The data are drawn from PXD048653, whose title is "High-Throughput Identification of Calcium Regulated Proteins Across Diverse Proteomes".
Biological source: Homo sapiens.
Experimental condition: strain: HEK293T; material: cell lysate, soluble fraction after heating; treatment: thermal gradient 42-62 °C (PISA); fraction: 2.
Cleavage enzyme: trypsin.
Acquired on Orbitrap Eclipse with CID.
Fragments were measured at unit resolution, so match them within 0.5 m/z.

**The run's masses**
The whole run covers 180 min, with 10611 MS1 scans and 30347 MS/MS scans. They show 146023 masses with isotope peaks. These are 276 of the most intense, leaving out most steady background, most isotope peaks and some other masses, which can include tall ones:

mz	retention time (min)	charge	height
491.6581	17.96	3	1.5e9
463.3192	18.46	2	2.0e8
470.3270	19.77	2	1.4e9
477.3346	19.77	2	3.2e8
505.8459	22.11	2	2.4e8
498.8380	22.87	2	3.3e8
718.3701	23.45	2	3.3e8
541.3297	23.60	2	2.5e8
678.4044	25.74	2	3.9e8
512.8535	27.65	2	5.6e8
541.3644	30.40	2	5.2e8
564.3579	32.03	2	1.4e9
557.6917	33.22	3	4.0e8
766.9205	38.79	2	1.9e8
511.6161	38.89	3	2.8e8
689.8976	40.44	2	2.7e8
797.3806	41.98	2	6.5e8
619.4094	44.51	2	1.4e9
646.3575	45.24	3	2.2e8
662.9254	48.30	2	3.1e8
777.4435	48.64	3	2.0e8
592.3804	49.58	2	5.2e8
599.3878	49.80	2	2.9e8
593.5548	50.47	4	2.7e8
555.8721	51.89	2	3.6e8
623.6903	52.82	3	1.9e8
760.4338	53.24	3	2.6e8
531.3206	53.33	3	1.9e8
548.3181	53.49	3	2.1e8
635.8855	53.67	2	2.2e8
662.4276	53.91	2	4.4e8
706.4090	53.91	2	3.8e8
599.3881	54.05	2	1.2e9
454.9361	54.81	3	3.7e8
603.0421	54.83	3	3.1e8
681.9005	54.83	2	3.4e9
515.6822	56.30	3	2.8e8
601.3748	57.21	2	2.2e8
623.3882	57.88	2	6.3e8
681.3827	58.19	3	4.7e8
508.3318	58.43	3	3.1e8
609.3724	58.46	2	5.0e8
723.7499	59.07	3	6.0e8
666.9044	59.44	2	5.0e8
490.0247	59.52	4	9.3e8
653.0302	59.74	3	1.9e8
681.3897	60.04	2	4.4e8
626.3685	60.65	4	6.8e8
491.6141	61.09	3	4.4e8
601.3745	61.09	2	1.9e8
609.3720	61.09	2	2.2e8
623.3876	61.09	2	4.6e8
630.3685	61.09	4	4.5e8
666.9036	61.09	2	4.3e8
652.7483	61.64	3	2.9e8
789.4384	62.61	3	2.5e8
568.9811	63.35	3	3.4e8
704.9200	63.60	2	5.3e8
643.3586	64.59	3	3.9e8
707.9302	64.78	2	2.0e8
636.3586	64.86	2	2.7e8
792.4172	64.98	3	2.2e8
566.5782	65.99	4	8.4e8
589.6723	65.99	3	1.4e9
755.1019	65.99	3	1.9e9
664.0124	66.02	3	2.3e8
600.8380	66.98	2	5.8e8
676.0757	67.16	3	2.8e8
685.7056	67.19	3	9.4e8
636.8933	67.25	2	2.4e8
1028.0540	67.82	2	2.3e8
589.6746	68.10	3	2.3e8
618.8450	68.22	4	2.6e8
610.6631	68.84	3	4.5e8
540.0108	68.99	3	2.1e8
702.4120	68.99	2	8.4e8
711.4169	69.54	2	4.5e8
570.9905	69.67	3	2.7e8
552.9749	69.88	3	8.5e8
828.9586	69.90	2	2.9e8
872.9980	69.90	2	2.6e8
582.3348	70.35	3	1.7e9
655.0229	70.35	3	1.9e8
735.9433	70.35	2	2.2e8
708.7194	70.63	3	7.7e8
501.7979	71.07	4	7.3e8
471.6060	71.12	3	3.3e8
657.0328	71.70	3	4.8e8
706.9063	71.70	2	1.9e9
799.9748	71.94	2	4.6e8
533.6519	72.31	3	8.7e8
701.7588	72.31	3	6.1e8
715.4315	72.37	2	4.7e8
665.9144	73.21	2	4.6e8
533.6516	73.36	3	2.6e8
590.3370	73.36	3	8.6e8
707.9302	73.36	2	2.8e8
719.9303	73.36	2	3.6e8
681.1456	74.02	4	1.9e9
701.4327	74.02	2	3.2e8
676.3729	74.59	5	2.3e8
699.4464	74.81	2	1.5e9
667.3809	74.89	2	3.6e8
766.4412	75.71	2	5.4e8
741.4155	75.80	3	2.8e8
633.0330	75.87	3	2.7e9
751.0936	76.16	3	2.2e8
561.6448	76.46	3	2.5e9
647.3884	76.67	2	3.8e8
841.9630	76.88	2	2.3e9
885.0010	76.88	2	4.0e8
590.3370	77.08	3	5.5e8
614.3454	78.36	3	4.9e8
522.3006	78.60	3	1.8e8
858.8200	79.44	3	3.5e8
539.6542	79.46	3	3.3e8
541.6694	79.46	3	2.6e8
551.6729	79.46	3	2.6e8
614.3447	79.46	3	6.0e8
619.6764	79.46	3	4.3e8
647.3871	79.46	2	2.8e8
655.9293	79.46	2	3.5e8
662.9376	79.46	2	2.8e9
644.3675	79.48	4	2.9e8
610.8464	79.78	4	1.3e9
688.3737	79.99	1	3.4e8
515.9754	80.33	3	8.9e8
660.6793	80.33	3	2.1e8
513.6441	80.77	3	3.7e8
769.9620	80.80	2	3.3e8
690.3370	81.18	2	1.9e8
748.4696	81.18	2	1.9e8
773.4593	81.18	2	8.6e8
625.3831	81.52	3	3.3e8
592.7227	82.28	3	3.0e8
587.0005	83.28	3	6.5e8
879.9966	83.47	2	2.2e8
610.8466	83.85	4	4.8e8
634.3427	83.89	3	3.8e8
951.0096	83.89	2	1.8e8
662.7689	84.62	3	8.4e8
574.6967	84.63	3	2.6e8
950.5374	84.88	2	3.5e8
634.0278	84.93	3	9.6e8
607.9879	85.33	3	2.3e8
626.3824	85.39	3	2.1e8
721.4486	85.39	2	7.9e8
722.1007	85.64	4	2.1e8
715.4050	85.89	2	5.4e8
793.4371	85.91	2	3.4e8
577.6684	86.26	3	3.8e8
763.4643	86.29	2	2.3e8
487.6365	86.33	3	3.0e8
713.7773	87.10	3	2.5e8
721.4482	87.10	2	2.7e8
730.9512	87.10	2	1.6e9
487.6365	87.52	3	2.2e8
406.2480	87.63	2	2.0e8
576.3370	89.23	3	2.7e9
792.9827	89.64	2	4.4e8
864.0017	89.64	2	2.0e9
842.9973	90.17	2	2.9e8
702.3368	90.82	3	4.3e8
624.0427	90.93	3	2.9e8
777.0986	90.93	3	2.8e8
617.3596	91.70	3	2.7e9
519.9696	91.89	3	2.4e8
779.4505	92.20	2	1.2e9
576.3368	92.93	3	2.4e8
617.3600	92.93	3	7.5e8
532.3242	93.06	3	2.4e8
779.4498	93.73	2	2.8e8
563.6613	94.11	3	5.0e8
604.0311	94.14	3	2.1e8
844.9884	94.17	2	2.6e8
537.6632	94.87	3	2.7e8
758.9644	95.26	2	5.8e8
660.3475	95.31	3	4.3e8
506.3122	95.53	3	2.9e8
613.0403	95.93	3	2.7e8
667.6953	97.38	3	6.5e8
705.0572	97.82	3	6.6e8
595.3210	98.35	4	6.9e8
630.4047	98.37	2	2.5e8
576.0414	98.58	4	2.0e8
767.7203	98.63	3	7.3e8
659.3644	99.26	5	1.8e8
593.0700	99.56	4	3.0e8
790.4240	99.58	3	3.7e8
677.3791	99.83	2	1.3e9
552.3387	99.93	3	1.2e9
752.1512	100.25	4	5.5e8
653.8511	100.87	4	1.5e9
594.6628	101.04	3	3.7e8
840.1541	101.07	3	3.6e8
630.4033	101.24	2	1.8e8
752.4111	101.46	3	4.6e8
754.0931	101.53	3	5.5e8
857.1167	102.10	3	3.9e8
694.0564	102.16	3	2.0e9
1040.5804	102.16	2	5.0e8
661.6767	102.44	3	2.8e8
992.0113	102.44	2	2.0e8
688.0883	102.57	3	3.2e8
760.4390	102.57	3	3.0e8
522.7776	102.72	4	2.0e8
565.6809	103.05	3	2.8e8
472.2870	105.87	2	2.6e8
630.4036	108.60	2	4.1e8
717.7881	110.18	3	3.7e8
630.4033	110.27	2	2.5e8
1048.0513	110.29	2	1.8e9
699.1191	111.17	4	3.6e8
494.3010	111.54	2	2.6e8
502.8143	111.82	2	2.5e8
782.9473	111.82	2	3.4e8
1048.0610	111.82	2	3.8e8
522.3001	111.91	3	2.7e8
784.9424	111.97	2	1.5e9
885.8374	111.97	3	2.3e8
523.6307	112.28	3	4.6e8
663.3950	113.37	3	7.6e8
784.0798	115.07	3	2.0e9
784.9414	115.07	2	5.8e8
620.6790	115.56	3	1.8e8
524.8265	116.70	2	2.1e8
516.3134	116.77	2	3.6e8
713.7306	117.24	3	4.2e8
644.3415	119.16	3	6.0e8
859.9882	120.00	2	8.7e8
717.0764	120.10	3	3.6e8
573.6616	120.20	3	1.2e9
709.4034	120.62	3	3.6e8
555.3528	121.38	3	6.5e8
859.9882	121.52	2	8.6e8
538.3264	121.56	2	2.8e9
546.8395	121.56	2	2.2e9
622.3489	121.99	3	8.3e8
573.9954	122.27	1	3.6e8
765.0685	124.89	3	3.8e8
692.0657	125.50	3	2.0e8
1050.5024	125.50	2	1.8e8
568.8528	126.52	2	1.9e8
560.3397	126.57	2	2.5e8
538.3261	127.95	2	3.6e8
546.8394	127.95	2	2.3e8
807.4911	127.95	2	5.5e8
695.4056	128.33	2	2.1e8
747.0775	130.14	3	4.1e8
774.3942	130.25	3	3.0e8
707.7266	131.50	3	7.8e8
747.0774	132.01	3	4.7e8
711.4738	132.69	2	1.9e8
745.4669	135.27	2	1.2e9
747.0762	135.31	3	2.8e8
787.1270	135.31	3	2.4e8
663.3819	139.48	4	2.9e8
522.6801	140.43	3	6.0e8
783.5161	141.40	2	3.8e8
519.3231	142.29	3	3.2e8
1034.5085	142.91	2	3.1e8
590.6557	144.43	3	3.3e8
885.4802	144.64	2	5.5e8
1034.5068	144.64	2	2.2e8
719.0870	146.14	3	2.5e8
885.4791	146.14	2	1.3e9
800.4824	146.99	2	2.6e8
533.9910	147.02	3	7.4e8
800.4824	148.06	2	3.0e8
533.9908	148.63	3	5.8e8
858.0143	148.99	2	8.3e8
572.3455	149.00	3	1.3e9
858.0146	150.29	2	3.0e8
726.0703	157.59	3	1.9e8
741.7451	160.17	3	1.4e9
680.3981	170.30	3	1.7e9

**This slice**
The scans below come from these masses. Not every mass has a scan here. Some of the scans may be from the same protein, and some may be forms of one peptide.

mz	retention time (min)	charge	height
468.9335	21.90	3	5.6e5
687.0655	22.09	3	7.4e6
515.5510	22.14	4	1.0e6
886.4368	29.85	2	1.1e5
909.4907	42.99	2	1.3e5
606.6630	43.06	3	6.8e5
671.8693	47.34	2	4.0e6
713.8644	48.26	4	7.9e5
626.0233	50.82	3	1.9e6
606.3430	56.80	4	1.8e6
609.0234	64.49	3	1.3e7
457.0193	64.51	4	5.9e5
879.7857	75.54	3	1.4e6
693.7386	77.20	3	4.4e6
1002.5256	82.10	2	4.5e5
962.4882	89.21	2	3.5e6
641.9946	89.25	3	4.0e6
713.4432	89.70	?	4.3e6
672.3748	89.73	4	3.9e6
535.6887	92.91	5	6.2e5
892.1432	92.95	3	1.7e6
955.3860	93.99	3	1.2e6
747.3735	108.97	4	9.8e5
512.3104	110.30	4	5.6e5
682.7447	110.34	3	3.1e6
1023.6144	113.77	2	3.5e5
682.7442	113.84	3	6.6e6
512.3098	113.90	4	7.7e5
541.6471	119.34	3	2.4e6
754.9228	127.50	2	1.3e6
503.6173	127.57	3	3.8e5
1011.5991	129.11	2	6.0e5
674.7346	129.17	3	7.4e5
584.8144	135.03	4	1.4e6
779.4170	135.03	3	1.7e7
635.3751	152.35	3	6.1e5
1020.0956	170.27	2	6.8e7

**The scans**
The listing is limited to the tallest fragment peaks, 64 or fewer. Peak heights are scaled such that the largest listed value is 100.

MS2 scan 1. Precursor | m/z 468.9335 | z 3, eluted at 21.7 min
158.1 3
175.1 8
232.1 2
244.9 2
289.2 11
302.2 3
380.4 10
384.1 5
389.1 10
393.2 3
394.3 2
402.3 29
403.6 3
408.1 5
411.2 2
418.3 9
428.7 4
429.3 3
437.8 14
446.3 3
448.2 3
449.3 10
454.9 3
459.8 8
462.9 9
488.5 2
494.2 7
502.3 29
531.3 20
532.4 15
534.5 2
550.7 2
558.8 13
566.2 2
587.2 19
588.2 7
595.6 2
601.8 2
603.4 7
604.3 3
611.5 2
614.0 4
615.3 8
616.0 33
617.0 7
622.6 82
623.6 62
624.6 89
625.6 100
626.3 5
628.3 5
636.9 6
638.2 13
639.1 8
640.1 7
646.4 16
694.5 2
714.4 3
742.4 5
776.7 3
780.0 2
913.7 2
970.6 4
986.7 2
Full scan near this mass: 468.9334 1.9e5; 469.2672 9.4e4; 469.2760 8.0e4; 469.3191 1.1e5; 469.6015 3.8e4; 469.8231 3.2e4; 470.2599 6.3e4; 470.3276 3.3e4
Suggested sequence: (tmtpro)-LGGARDELGGR, probability 0.99
Protein: Cleavage and polyadenylation specificity factor subunit 1 (CPSF1, Q10570)
Labelled peaks:
ion	m/z
y1	175.1
y2	232.1
y3	289.2
y4	402.3
y5	531.3
y6	646.4
y10 2+	494.2
b1	418.3
b4	603.4
b5 2+	380.4
b7 2+	502.3
b8 2+	558.8
b9 2+	587.2
b10 2+	616.0
y6-H2O	628.3
precursor-H2O 3+	462.9
b4 13C	604.3

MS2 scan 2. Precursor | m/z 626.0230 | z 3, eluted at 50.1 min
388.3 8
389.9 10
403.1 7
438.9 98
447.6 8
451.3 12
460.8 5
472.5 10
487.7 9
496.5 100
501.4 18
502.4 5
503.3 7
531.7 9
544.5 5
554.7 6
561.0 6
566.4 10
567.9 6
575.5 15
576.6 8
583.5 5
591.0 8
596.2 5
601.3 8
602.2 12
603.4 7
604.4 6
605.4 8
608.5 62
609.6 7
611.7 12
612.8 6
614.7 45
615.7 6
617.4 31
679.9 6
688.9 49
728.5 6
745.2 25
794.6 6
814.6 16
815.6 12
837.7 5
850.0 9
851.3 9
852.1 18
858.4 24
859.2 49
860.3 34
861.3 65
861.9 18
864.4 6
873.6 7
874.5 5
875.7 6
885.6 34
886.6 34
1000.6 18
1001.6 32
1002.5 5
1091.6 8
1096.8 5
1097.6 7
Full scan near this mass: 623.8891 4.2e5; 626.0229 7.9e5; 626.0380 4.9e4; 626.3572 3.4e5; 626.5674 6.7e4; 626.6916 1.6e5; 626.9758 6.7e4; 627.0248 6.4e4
Suggested sequence: (tmtpro)-RQATDDASLLIVNR, probability 0.99
Protein: E3 ubiquitin-protein ligase BRE1A (RNF20, Q5VTR2)
Labelled peaks:
ion	m/z
y3	388.3
y4	501.4
y7	814.6
y8	885.6
y9	1000.6
b5 2+	438.9
b6 2+	496.5
b7 2+	531.7
b8 2+	575.5
b11 2+	745.2
b12 2+	794.6
b13 2+	851.3
y10-H2O	1097.6
b8-H2O 2+	566.4
y4 13C	502.4

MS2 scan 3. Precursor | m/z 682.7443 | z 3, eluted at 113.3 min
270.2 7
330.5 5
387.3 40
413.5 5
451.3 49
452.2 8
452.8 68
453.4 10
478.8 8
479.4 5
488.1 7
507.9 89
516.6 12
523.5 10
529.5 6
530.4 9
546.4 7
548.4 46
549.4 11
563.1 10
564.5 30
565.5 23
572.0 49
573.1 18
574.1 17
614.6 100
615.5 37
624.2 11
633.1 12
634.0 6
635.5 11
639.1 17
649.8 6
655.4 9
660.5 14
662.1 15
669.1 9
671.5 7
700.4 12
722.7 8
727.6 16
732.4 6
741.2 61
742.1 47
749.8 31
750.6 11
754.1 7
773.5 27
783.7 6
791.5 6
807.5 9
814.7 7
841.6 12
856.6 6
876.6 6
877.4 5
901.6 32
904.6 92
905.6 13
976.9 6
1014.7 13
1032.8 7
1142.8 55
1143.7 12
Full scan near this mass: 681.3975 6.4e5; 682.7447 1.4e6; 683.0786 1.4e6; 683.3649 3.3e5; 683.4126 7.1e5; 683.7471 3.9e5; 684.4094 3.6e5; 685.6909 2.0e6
Suggested sequence: (tmtpro)-LQNLQLQPGN(deam)AK(tmtpro)L, probability 0.90
Protein: Sterol carrier protein 2 (SCP2, P22307)
Labelled peaks:
ion	m/z
y2	564.5
y3	635.5
y5	807.5
y6	904.6
y6 2+	452.8
y7	1032.8
b2	546.4
b3	660.5
b4	773.5
b5	901.6
b6	1014.7
b6 2+	507.9
b7	1142.8
b7 2+	572.0
b7-H2O 2+	563.1
y6 13C	905.6
b7 13C	1143.7

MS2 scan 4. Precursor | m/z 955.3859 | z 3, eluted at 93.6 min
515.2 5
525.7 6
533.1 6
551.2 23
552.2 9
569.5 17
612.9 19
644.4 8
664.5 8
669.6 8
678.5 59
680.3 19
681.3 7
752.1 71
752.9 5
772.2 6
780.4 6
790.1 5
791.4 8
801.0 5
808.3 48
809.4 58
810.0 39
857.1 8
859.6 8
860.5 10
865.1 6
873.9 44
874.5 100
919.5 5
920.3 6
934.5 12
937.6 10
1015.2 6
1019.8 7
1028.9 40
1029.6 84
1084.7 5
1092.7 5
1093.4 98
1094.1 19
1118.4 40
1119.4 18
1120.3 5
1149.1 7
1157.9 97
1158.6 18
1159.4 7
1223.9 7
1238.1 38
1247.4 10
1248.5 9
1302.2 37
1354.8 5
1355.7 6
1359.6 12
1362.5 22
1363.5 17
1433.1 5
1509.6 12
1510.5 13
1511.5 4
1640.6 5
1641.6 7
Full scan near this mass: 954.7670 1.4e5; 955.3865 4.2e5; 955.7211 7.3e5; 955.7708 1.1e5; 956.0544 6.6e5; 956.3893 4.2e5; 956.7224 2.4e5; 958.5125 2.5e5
Suggested sequence: (tmtpro)-EREDESSSMFDEYFQEC(cam)QDE, probability 0.99
Protein: GPN-loop GTPase 3 (GPN3, Q9UHW5)
Labelled peaks:
ion	m/z
y4	551.2
y5	680.3
y6	808.3
y8	1118.4
y9	1247.4
y10	1362.5
y11	1509.6
y12	1640.6
b6 2+	525.7
b7 2+	569.5
b8 2+	612.9
b9	1355.7
b9 2+	678.5
b10 2+	752.1
b11 2+	809.4
b12 2+	873.9
b14 2+	1028.9
b15 2+	1093.4
b16 2+	1157.9
y4-H2O	533.1
y6-NH3	791.4
b12-H2O 2+	865.1
y4 13C	552.2
y5 13C	681.3
y8 13C	1119.4
y9 13C	1248.5
y10 13C	1363.5
y11 13C	1510.5

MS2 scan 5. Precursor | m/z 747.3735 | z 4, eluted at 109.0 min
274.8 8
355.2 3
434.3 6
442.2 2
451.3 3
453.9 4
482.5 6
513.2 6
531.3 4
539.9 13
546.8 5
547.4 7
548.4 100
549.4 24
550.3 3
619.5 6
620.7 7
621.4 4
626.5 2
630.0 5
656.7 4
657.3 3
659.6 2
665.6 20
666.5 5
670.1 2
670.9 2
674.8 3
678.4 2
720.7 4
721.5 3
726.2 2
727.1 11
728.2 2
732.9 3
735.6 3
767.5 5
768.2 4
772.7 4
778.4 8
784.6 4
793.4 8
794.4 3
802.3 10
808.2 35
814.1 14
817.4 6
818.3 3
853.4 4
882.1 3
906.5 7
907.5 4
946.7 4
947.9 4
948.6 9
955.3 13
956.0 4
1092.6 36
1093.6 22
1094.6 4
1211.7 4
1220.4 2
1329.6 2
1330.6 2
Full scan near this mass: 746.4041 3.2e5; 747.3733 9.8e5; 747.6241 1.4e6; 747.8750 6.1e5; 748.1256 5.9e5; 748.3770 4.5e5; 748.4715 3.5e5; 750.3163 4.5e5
Suggested sequence: (tmtpro)-EPFDLGEPEQSNGGFPC(cam)TTAPK(tmtpro), probability 0.99
Protein: Endophilin-A2 (SH3GL1, Q99961)
Labelled peaks:
ion	m/z
y1	451.3
y2	548.4
y2 2+	274.8
y3	619.5
y7 2+	539.9
y11 2+	727.1
b3	678.4
b4	793.4
b5	906.5
b7	1092.6
b11 2+	767.5
b15 2+	955.3
y2 13C	549.4
b4 13C	794.4
b5 13C	907.5
b7 13C	1093.6

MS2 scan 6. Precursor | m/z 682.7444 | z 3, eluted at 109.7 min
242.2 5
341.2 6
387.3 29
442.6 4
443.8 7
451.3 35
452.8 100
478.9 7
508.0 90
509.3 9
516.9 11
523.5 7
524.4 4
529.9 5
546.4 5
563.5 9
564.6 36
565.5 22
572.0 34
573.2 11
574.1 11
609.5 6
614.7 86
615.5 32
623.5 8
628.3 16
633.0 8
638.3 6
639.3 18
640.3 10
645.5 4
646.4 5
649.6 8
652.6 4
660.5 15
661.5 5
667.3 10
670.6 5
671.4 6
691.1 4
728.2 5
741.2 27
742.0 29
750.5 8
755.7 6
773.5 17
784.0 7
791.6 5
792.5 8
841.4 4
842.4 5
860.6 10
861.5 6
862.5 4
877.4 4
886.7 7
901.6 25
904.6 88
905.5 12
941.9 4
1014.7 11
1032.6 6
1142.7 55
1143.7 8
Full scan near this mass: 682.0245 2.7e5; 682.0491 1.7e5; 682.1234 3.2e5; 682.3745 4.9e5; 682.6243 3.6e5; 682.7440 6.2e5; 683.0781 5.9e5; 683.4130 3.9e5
Same precursor as scan 3, but 4 min earlier. Recurring here: that scan's b6, b6 2+, b7, b7 2+, y2, y6, y6 2+ and y7.
Suggested sequence: (tmtpro)-LQNLQLQPGN(deam)AK(tmtpro)L, probability 0.90
Protein: Sterol carrier protein 2 (SCP2, P22307)
Labelled peaks:
ion	m/z
y2	564.6
y4	750.5
y6	904.6
y6 2+	452.8
y7	1032.6
y7 2+	516.9
b2	546.4
b3	660.5
b4	773.5
b4 2+	387.3
b5	901.6
b5 2+	451.3
b6	1014.7
b6 2+	508.0
b7	1142.7
b7 2+	572.0
b11 2+	742.0
b3 13C	661.5
y6 13C	905.5
b7 13C	1143.7

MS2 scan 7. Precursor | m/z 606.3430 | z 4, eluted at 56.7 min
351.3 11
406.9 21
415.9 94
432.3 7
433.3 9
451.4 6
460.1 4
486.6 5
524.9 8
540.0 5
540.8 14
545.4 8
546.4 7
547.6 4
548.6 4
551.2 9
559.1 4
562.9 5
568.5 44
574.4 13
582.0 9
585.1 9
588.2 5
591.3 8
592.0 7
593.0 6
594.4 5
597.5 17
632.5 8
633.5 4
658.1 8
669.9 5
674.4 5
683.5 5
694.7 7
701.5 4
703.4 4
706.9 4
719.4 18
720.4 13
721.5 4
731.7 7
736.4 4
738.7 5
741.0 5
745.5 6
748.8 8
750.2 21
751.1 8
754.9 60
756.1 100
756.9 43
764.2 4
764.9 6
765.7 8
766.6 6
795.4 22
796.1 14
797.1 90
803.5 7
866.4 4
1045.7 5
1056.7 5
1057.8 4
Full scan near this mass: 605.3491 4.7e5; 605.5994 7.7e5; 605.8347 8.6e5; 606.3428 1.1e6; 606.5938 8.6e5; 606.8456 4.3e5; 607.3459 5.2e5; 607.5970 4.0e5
Suggested sequence: (tmtpro)-QLQELEK(tmtpro)DEREQLR, probability 0.99
Protein: E3 ubiquitin-protein ligase TRIM21 (TRIM21, P19474)
Labelled peaks:
ion	m/z
y4	545.4
y5	701.5
y5 2+	351.3
y6 2+	415.9
y10 3+	540.8
b1	433.3
b3	674.4
b4	803.5
b6	1045.7
b8 2+	797.1
b13 3+	750.2
y5-H2O	683.5

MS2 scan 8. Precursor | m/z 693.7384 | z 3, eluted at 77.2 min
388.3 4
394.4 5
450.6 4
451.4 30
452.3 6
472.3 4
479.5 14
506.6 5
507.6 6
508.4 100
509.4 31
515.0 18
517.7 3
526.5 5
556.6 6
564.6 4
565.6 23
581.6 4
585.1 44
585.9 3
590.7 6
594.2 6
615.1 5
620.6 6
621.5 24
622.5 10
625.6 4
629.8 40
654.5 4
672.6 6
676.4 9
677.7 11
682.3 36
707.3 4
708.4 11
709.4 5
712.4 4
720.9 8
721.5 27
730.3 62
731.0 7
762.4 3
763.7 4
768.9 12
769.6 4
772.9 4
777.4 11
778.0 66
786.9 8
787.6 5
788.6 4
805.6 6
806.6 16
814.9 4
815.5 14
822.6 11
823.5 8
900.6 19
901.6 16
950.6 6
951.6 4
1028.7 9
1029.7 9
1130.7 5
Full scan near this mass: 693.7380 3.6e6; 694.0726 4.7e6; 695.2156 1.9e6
Suggested sequence: (tmtpro)-ASPNLIGATGANSLGK(tmtpro), probability 0.99
Protein: Myocyte-specific enhancer factor 2A (MEF2A, Q02078)
Labelled peaks:
ion	m/z
y1	451.4
y2	508.4
y3	621.5
y4	708.4
y5	822.6
y7	950.6
y8 2+	526.5
b5	787.6
b6	900.6
b7 2+	479.5
b8	1028.7
b8 2+	515.0
b9 2+	565.6
b11 2+	629.8
b13 2+	730.3
b14 2+	786.9
y5-NH3	805.6
b10-H2O 2+	585.1
b12-H2O 2+	677.7
b13-H2O 2+	720.9
y1 13C	452.3
y2 13C	509.4
y3 13C	622.5
y4 13C	709.4
y7 13C	951.6

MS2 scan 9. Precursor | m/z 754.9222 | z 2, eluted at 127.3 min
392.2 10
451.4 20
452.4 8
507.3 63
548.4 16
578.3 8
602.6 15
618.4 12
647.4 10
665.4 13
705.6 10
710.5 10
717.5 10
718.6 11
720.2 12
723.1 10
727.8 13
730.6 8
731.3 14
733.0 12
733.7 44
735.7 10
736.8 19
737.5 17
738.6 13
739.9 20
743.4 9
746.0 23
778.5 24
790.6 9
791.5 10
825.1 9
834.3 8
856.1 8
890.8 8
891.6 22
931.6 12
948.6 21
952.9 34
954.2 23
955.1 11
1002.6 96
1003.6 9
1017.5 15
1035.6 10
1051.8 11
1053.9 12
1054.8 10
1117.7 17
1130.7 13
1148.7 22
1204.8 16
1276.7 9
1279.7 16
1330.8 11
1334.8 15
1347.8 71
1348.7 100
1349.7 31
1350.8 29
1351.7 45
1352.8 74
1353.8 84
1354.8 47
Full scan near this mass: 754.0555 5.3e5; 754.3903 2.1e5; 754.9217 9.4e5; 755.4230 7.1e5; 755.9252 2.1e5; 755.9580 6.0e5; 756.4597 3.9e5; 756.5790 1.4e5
Suggested sequence: (tmtpro)-SDASLLGSLWR, probability 0.99
Protein: RecQ-like DNA helicase BLM (BLM, P54132)
Labelled peaks:
ion	m/z
y5	618.4
y6	731.3
y8	931.6
y9	1002.6
y10	1117.7
b1	392.2
b2	507.3
b3	578.3
b4	665.4
b5	778.5
b6	891.6
b7	948.6
b8	1035.6
b9	1148.7
b10	1334.8
b4-H2O	647.4
b8-H2O	1017.5
b9-H2O	1130.7
precursor-H2O 2+	746.0
y9 13C	1003.6

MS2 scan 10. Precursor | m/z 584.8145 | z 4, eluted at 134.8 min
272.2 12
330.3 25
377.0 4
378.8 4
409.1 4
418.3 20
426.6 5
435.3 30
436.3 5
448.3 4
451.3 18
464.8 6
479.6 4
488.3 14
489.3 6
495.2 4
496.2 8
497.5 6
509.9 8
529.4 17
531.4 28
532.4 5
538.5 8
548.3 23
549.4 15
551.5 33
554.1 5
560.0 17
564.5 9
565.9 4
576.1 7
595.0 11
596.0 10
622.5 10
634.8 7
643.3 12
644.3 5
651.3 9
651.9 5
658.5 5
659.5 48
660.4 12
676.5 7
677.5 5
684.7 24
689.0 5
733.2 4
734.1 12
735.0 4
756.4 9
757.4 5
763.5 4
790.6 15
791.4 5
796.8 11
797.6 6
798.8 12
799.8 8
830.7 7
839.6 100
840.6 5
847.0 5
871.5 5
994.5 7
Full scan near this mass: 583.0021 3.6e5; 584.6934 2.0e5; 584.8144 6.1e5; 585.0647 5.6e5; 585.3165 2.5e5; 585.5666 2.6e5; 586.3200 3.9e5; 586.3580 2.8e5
Suggested sequence: (tmtpro)-LLQPDFQPVC(cam)ASQLYPR, probability 0.99
Protein: Dynactin subunit 4 (DCTN4, Q9UJW0)
Labelled peaks:
ion	m/z
y2	272.2
y3	435.3
y4	548.3
y5	676.5
y6	763.5
y8	994.5
y14 2+	839.6
b1	418.3
b2	531.4
b3	659.5
b4	756.4
b5	871.5
b8 2+	622.5
y3 13C	436.3
b2 13C	532.4
b3 13C	660.4
b4 13C	757.4

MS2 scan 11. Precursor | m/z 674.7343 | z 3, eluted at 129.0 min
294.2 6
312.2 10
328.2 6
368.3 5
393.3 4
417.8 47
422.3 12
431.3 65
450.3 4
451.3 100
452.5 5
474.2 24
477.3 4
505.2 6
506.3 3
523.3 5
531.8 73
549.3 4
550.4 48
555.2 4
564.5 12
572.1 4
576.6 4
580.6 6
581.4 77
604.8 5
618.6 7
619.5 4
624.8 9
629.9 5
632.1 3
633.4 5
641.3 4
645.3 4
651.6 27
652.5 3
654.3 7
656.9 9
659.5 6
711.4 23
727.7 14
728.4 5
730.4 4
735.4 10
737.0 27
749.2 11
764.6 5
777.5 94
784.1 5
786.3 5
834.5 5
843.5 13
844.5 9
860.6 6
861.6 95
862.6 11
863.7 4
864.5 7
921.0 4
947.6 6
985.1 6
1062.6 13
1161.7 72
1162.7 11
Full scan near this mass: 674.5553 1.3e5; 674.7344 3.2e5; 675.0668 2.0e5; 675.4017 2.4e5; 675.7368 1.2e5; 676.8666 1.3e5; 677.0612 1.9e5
Suggested sequence: (tmtpro)-GMNQVLDVPLTVK(tmtpro), probability 0.99
Protein: tRNA-dihydrouridine(47) synthase [NAD(P)(+)]-like (DUS3L, Q96G46)
Labelled peaks:
ion	m/z
y1	451.3
y2	550.4
y3	651.6
y4	764.6
y5	861.6
y5 2+	431.3
b4	735.4
b5	834.5
b5 2+	417.8
b6	947.6
b6 2+	474.2
b7	1062.6
b7 2+	531.8
b8	1161.7
b8 2+	581.4
b9 2+	629.9
b11 2+	737.0
y3-H2O	633.4
b12-H2O 2+	777.5
y1 13C	452.5
y3 13C	652.5
y5 13C	862.6
b8 13C	1162.7

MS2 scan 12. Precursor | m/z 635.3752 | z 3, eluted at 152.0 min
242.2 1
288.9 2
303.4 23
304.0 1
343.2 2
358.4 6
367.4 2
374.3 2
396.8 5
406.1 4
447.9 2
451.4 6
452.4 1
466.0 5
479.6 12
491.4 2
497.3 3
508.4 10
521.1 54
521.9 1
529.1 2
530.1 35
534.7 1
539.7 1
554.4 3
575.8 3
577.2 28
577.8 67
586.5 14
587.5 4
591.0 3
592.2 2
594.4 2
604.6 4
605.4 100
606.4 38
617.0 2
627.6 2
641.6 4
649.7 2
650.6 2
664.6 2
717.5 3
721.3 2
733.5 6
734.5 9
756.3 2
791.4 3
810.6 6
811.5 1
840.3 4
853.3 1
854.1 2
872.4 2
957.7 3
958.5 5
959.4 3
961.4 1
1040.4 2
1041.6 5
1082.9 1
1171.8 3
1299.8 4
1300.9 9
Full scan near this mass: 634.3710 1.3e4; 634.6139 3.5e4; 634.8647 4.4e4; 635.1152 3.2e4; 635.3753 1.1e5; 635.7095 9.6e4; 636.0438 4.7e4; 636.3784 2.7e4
Suggested sequence: (tmtpro)-SIASFFTLQPGK(tmtpro), probability 0.99
Protein: Aurora kinase A- and ninein-interacting protein (AUNIP, Q9H7T9)
Labelled peaks:
ion	m/z
y1	451.4
y2	508.4
y3	605.4
y3 2+	303.4
y4	733.5
b5	810.6
b6	957.7
b6 2+	479.6
b7 2+	530.1
b8	1171.8
b8 2+	586.5
b9	1299.8
b9 2+	650.6
y2-NH3	491.4
b7-H2O 2+	521.1
b8-H2O 2+	577.2
y1 13C	452.4
y3 13C	606.4
b5 13C	811.5

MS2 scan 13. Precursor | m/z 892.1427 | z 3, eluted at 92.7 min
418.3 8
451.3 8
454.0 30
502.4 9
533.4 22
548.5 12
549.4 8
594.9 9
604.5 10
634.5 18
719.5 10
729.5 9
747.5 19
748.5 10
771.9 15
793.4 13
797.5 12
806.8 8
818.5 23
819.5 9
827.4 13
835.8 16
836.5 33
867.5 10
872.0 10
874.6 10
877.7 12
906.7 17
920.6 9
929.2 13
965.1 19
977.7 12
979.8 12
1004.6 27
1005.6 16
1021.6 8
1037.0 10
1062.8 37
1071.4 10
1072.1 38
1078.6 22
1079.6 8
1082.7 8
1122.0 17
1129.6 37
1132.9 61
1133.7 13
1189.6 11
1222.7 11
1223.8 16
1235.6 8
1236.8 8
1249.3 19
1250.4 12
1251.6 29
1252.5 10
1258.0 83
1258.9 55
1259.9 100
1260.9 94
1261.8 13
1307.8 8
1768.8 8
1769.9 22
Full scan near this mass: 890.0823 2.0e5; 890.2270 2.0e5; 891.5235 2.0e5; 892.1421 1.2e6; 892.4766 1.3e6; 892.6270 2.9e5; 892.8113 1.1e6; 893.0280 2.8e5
Suggested sequence: (tmtpro)-IDTIAADESFTQGDLGERK(tmtpro), probability 0.99
Protein: Ephrin type-A receptor 7 (EPHA7, Q15375) (or a close relative)
Labelled peaks:
ion	m/z
y1	451.3
y4	793.4
y5	906.7
y5 2+	454.0
y7	1078.6
y9	1307.8
y11 2+	771.9
y14 2+	929.2
y18 2+	1129.6
b1	418.3
b2	533.4
b3	634.5
b4	747.5
b5	818.5
b7	1004.6
b8	1133.7
b14	1768.8
y17-H2O 2+	1062.8
b4-H2O	729.5
b4 13C	748.5
b5 13C	819.5
b7 13C	1005.6
y7 13C	1079.6

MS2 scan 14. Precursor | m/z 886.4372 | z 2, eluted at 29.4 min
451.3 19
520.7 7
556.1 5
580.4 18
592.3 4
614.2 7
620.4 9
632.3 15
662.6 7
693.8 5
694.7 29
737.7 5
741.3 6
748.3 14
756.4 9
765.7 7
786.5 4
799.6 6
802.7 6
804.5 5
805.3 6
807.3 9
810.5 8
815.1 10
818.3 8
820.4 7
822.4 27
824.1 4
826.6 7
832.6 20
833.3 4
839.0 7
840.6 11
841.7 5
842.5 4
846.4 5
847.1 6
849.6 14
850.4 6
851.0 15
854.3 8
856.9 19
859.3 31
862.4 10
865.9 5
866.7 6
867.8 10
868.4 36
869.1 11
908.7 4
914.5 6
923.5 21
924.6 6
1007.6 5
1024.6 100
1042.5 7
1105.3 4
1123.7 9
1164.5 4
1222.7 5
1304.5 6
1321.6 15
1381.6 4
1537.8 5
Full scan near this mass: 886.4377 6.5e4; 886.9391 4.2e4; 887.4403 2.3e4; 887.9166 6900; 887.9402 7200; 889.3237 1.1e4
Suggested sequence: QDFEEVTTQNEK(tmtpro), probability 0.99
Protein: E3 ubiquitin-protein ligase BRE1A (RNF20, Q5VTR2)
Labelled peaks:
ion	m/z
y1	451.3
y2	580.4
y4	822.4
y5	923.5
y6	1024.6
y7	1123.7
y9	1381.6
b6	748.3
b11	1321.6
y4-H2O	804.5
y6-NH3	1007.6
b5-NH3	632.3
b11-NH3	1304.5
a10	1164.5
y5 13C	924.6

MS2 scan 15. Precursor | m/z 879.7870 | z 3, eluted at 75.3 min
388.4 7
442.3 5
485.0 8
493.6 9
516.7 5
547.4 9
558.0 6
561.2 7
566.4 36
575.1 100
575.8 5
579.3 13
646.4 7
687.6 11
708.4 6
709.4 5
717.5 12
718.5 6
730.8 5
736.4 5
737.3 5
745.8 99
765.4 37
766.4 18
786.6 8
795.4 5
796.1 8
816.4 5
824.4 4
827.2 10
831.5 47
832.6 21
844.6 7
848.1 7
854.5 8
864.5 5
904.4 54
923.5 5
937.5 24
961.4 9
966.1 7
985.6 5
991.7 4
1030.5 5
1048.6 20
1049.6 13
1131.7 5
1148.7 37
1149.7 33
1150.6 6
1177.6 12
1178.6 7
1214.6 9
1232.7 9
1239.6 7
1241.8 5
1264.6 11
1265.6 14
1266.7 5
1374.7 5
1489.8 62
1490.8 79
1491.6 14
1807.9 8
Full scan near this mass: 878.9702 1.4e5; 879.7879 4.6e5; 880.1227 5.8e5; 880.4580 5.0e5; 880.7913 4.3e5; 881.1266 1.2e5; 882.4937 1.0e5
Suggested sequence: GQVK(tmtpro)NPGYPQSEGLLGEC(cam)MIR, probability 0.99
Protein: Endophilin-A2 (SH3GL1, Q99961)
Labelled peaks:
ion	m/z
y4	579.3
y5	708.4
y6	765.4
y8	991.7
y9	1048.6
y10	1177.6
y11	1264.6
y13	1489.8
y13 2+	745.8
y14 2+	827.2
y16 2+	904.4
y17 2+	961.4
b4	717.5
b5	831.5
b7	985.6
b7 2+	493.6
b8	1148.7
b8 2+	575.1
b10 2+	687.6
b11 2+	730.8
b12 2+	795.4
b15 2+	937.5
y4-H2O	561.2
y9-H2O	1030.5
y12-H2O	1374.7
y13-H2O 2+	736.4
b8-NH3	1131.7
b12-H2O 2+	786.6
b4 13C	718.5
y6 13C	766.4
b5 13C	832.6
y9 13C	1049.6
b8 13C	1149.7
y10 13C	1178.6

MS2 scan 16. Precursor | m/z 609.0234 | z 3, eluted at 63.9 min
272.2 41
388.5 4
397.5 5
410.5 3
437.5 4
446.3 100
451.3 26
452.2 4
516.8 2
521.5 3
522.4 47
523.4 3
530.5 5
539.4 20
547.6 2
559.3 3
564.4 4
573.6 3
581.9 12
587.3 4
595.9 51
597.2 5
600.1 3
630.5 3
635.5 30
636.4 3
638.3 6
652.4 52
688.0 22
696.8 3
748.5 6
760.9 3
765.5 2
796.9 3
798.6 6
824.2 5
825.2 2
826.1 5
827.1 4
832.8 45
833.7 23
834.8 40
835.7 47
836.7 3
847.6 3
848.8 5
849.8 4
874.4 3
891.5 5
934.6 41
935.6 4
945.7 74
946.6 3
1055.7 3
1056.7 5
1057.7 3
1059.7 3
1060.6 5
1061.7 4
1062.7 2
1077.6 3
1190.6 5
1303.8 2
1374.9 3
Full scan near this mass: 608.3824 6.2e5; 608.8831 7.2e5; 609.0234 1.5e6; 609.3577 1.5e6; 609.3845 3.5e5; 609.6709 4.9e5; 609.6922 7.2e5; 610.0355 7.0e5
Suggested sequence: (tmtpro)-RNNSDWLLAK(tmtpro), probability 0.99
Protein: NAD-capped RNA hydrolase NUDT12 (NUDT12, Q9BQG2)
Labelled peaks:
ion	m/z
y1	451.3
y2	522.4
y3	635.5
y4	748.5
y5	934.6
b5	891.5
b5 2+	446.3
b6	1077.6
b6 2+	539.4
b7	1190.6
b7 2+	595.9
b8	1303.8
b8 2+	652.4
b9	1374.9
b9 2+	688.0
b5-NH3	874.4
y1 13C	452.2
y2 13C	523.4
y3 13C	636.4
y5 13C	935.6

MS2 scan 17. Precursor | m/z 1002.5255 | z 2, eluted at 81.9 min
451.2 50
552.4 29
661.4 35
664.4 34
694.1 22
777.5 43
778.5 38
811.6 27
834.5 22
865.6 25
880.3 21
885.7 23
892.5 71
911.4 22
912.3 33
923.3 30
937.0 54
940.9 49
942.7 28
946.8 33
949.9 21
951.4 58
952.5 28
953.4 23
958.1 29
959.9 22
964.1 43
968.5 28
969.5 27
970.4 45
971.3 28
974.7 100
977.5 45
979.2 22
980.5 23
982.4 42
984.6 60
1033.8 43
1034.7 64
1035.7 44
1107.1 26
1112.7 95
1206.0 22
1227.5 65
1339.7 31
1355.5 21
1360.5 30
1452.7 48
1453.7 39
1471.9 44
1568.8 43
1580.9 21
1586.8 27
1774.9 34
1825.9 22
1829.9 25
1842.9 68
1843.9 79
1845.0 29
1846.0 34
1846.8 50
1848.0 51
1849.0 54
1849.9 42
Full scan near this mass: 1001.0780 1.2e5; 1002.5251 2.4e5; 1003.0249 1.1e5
Suggested sequence: (tmtpro)-LDEDDSC(cam)SLLTK(tmtpro), probability 0.99
Protein: Claspin (CLSPN, Q9HAW4)
Labelled peaks:
ion	m/z
y1	451.2
y2	552.4
y5	865.6
y7	1112.7
y8	1227.5
y10	1471.9
y11	1586.8
b4	777.5
b5	892.5
b9	1339.7
b10	1452.7
b10 13C	1453.7

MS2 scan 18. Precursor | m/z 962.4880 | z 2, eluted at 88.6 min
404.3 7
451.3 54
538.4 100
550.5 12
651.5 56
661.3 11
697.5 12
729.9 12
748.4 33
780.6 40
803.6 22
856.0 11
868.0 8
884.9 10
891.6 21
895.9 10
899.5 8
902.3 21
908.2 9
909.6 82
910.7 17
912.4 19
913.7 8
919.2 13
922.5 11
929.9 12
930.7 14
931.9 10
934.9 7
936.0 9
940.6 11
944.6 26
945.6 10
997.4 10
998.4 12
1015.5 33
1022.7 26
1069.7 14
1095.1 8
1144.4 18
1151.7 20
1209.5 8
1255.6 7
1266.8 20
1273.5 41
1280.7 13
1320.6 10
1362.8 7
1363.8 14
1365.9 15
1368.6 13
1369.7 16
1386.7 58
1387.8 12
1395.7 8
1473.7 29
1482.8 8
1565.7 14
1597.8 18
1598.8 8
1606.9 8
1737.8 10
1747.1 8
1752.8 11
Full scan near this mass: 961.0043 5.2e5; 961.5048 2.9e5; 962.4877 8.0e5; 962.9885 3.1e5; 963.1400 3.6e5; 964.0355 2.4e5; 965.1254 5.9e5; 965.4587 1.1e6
Suggested sequence: NVLDSEDEIEELSK(tmtpro), probability 0.99
Protein: Chitinase domain-containing protein 1 (CHID1, Q9BWS9)
Labelled peaks:
ion	m/z
y1	451.3
y2	538.4
y3	651.5
y4	780.6
y5	909.6
y6	1022.7
y7	1151.7
y8	1266.8
y9	1395.7
y10	1482.8
y11	1597.8
y12 2+	856.0
b8	902.3
b9	1015.5
b10	1144.4
b11	1273.5
b12	1386.7
b13	1473.7
y5-H2O	891.6
b9-NH3	998.4
b11-H2O	1255.6
b12-H2O	1368.6
b12-NH3	1369.7
y5 13C	910.7
b12 13C	1387.8
y11 13C	1598.8

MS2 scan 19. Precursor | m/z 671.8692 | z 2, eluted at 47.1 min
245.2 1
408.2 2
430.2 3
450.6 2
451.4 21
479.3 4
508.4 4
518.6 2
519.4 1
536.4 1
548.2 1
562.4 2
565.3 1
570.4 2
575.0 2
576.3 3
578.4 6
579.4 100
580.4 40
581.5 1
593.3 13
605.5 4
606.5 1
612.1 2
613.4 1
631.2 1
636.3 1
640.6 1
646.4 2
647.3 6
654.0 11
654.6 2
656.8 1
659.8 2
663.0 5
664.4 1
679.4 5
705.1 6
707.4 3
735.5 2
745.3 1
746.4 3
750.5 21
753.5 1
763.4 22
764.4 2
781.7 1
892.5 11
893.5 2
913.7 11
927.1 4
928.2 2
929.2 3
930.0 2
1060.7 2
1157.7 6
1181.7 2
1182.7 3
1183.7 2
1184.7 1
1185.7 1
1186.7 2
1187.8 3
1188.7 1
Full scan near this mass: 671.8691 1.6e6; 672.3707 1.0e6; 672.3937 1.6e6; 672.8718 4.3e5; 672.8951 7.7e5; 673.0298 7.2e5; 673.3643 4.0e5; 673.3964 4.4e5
Suggested sequence: GQPFYAVEK(tmtpro), probability 0.99
Protein: Lipoma-preferred partner (LPP, Q93052)
Labelled peaks:
ion	m/z
y1	451.4
y3	679.4
y4	750.5
y5	913.7
y7	1157.7
y7 2+	579.4
b4	430.2
b5	593.3
b7	763.4
b8	892.5
b5-NH3	576.3
b6-NH3	647.3
b7-NH3	746.4
precursor-H2O 2+	663.0
b7 13C	764.4
b8 13C	893.5

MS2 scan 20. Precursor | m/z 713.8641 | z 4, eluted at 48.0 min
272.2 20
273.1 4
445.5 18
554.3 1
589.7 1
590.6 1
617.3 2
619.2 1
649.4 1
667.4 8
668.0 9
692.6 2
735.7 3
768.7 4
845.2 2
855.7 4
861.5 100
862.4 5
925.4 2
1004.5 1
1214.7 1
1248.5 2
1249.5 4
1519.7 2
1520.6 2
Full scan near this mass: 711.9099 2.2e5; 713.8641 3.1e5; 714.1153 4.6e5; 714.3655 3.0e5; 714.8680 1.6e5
Suggested sequence: (tmtpro)-VRK(tmtpro)PEDPEEC(cam)PEEVYDPR, probability 0.90
Protein: PSME3-interacting protein (PSME3IP1, Q9GZU8)
Labelled peaks:
ion	m/z
y2	272.2
y5	649.4
y8	1004.5
y12	1519.7
b6 2+	667.4
b9 2+	845.2
b10 3+	617.3
b12 3+	692.6
b13 3+	735.7
b14 3+	768.7
b16 3+	861.5
y7-H2O 2+ or b6 3+	445.5
y12 13C	1520.6

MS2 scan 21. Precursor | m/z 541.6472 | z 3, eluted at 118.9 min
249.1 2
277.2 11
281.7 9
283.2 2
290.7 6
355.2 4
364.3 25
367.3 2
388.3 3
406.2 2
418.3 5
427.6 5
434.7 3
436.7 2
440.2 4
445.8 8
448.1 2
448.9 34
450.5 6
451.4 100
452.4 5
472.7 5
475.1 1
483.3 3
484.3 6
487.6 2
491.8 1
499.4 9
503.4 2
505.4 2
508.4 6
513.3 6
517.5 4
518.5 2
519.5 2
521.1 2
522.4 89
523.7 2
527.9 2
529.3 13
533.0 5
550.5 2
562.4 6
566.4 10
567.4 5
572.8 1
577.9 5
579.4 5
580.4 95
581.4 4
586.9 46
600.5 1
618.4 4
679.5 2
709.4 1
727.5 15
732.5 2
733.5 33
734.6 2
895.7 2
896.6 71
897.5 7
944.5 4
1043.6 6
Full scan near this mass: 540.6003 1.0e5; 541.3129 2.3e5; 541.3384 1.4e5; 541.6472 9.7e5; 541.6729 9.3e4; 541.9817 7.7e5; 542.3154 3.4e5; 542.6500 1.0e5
Suggested sequence: (tmtpro)-LSLDYFEK(tmtpro), probability 0.99
Protein: Zinc finger C4H2 domain-containing protein (ZC4H2, Q9NQZ6)
Labelled peaks:
ion	m/z
y1	451.4
y2	580.4
y2 2+	290.7
y3	727.5
y3 2+	364.3
y4 2+	445.8
b1	418.3
b2	505.4
b3	618.4
b4	733.5
b5	896.6
b5 2+	448.9
b6	1043.6
b6 2+	522.4
b7 2+	586.9
y2-H2O	562.4
y2-H2O 2+	281.7
b6-H2O 2+	513.3
b7-H2O 2+	577.9
y1 13C	452.4
y2 13C	581.4
b4 13C	734.6
b5 13C	897.5

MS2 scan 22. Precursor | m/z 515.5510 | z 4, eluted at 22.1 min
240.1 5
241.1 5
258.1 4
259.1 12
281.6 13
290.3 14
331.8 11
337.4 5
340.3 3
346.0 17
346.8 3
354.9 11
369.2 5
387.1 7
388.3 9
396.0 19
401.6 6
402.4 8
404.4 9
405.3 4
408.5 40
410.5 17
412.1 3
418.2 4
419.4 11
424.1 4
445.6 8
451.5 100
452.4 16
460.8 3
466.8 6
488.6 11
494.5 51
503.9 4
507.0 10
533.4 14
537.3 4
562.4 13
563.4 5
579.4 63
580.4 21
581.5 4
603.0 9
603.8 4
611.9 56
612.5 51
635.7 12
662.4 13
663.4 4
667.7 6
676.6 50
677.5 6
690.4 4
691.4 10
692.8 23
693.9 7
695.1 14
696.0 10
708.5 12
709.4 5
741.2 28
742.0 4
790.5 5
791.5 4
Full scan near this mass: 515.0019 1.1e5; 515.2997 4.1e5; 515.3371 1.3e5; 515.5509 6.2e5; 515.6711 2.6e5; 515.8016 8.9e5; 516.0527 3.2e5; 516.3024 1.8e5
Suggested sequence: (tmtpro)-VEEQK(tmtpro)EEQK(tmtpro), probability 0.99
Protein: Cell division cycle and apoptosis regulator protein 1 (CCAR1, Q8IX12)
Labelled peaks:
ion	m/z
y1	451.5
y2	579.4
y2 2+	290.3
y3	708.5
y3 2+	354.9
y4 2+	419.4
y5 2+	635.7
b1	404.4
b2	533.4
b3	662.4
b4	790.5
b4 2+	396.0
b5 2+	611.9
b6 2+	676.6
b7 2+	741.2
y2-NH3	562.4
y3-NH3	691.4
y4-H2O 2+	410.5
b5-H2O 2+	603.0
y1 13C	452.4
y2-NH3 13C	563.4
y2 13C	580.4
b3 13C	663.4
y3 13C	709.4

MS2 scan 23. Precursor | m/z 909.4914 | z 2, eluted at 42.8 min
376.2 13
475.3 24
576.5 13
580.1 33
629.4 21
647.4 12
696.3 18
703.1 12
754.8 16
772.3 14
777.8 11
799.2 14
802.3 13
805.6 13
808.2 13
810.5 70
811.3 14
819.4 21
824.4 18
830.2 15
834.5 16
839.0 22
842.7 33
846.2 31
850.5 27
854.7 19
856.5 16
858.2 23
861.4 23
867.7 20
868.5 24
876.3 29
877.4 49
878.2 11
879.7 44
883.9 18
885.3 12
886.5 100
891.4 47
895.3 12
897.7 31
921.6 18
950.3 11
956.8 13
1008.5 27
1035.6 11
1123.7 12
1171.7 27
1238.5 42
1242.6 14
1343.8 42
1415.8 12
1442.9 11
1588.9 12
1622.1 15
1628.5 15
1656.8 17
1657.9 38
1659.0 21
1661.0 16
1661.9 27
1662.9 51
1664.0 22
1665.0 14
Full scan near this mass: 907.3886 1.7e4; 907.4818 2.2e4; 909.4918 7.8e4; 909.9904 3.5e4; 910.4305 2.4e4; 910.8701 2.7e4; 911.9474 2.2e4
Suggested sequence: (tmtpro)-AVTAYSPEDEK(tmtpro), probability 0.99
Protein: Uncharacterized protein KIAA0513 (KIAA0513, O60268)
Labelled peaks:
ion	m/z
y2	580.1
y4	824.4
y5	921.6
y6	1008.5
y7	1171.7
y8	1242.6
y9	1343.8
y10	1442.9
b1	376.2
b2	475.3
b3	576.5
b4	647.4
b5	810.5
b6	897.7
b8	1123.7
b9	1238.5
b4-H2O	629.4

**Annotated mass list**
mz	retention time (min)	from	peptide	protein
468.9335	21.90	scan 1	(tmtpro)-LGGARDELGGR	CPSF1
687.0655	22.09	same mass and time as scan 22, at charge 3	(tmtpro)-VEEQK(tmtpro)EEQK(tmtpro)	CCAR1
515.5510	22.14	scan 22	(tmtpro)-VEEQK(tmtpro)EEQK(tmtpro)	CCAR1
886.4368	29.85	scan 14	QDFEEVTTQNEK(tmtpro)	RNF20
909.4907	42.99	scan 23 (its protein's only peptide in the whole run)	(tmtpro)-AVTAYSPEDEK(tmtpro)	KIAA0513 (rests on one peptide)
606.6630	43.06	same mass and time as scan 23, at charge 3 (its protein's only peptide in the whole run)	(tmtpro)-AVTAYSPEDEK(tmtpro)	KIAA0513 (rests on one peptide)
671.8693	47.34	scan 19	GQPFYAVEK(tmtpro)	LPP
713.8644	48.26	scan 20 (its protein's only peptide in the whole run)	(tmtpro)-VRK(tmtpro)PEDPEEC(cam)PEEVYDPR	PSME3IP1 (rests on one peptide)
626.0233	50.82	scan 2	(tmtpro)-RQATDDASLLIVNR	RNF20
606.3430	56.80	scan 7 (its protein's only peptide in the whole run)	(tmtpro)-QLQELEK(tmtpro)DEREQLR	TRIM21 (rests on one peptide)
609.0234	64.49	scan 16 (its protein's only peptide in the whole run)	(tmtpro)-RNNSDWLLAK(tmtpro)	NUDT12 (rests on one peptide)
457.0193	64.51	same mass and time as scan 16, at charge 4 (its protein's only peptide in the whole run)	(tmtpro)-RNNSDWLLAK(tmtpro)	NUDT12 (rests on one peptide)
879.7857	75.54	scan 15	GQVK(tmtpro)NPGYPQSEGLLGEC(cam)MIR	SH3GL1
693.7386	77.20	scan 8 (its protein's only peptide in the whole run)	(tmtpro)-ASPNLIGATGANSLGK(tmtpro)	MEF2A (rests on one peptide)
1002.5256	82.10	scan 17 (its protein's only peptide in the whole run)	(tmtpro)-LDEDDSC(cam)SLLTK(tmtpro)	CLSPN (rests on one peptide)
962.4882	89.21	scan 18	NVLDSEDEIEELSK(tmtpro)	CHID1
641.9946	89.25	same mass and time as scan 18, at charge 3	NVLDSEDEIEELSK(tmtpro)	CHID1
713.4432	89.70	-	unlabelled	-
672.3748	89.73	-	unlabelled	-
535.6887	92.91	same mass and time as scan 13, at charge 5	(tmtpro)-IDTIAADESFTQGDLGERK(tmtpro)	EPHA7 (or a close relative)
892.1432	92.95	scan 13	(tmtpro)-IDTIAADESFTQGDLGERK(tmtpro)	EPHA7 (or a close relative)
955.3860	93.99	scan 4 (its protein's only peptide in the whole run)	(tmtpro)-EREDESSSMFDEYFQEC(cam)QDE	GPN3 (rests on one peptide)
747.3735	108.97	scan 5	(tmtpro)-EPFDLGEPEQSNGGFPC(cam)TTAPK(tmtpro)	SH3GL1
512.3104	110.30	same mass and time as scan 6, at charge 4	(tmtpro)-LQNLQLQPGN(deam)AK(tmtpro)L	SCP2
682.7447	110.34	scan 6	(tmtpro)-LQNLQLQPGN(deam)AK(tmtpro)L	SCP2
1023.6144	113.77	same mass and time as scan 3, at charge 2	(tmtpro)-LQNLQLQPGN(deam)AK(tmtpro)L	SCP2
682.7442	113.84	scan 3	(tmtpro)-LQNLQLQPGN(deam)AK(tmtpro)L	SCP2
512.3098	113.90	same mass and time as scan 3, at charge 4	(tmtpro)-LQNLQLQPGN(deam)AK(tmtpro)L	SCP2
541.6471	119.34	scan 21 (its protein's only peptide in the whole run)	(tmtpro)-LSLDYFEK(tmtpro)	ZC4H2 (rests on one peptide)
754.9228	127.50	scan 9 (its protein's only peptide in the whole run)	(tmtpro)-SDASLLGSLWR	BLM (rests on one peptide)
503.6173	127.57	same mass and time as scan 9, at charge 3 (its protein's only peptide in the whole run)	(tmtpro)-SDASLLGSLWR	BLM (rests on one peptide)
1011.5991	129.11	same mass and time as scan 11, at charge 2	(tmtpro)-GMNQVLDVPLTVK(tmtpro)	DUS3L
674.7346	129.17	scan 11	(tmtpro)-GMNQVLDVPLTVK(tmtpro)	DUS3L
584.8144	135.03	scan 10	(tmtpro)-LLQPDFQPVC(cam)ASQLYPR	DCTN4
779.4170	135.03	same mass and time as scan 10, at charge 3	(tmtpro)-LLQPDFQPVC(cam)ASQLYPR	DCTN4
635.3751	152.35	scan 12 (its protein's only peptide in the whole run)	(tmtpro)-SIASFFTLQPGK(tmtpro)	AUNIP (rests on one peptide)
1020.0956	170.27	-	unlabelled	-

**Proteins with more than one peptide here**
- Scans 2 and 14: 2 peptides of E3 ubiquitin-protein ligase BRE1A (RNF20, Q5VTR2). These scans cover residues 82-95 and 351-362 of its 975 residues.
- Scans 5 and 15: 2 peptides of Endophilin-A2 (SH3GL1, Q99961). These scans cover residues 79-99 and 261-282 of its 368 residues.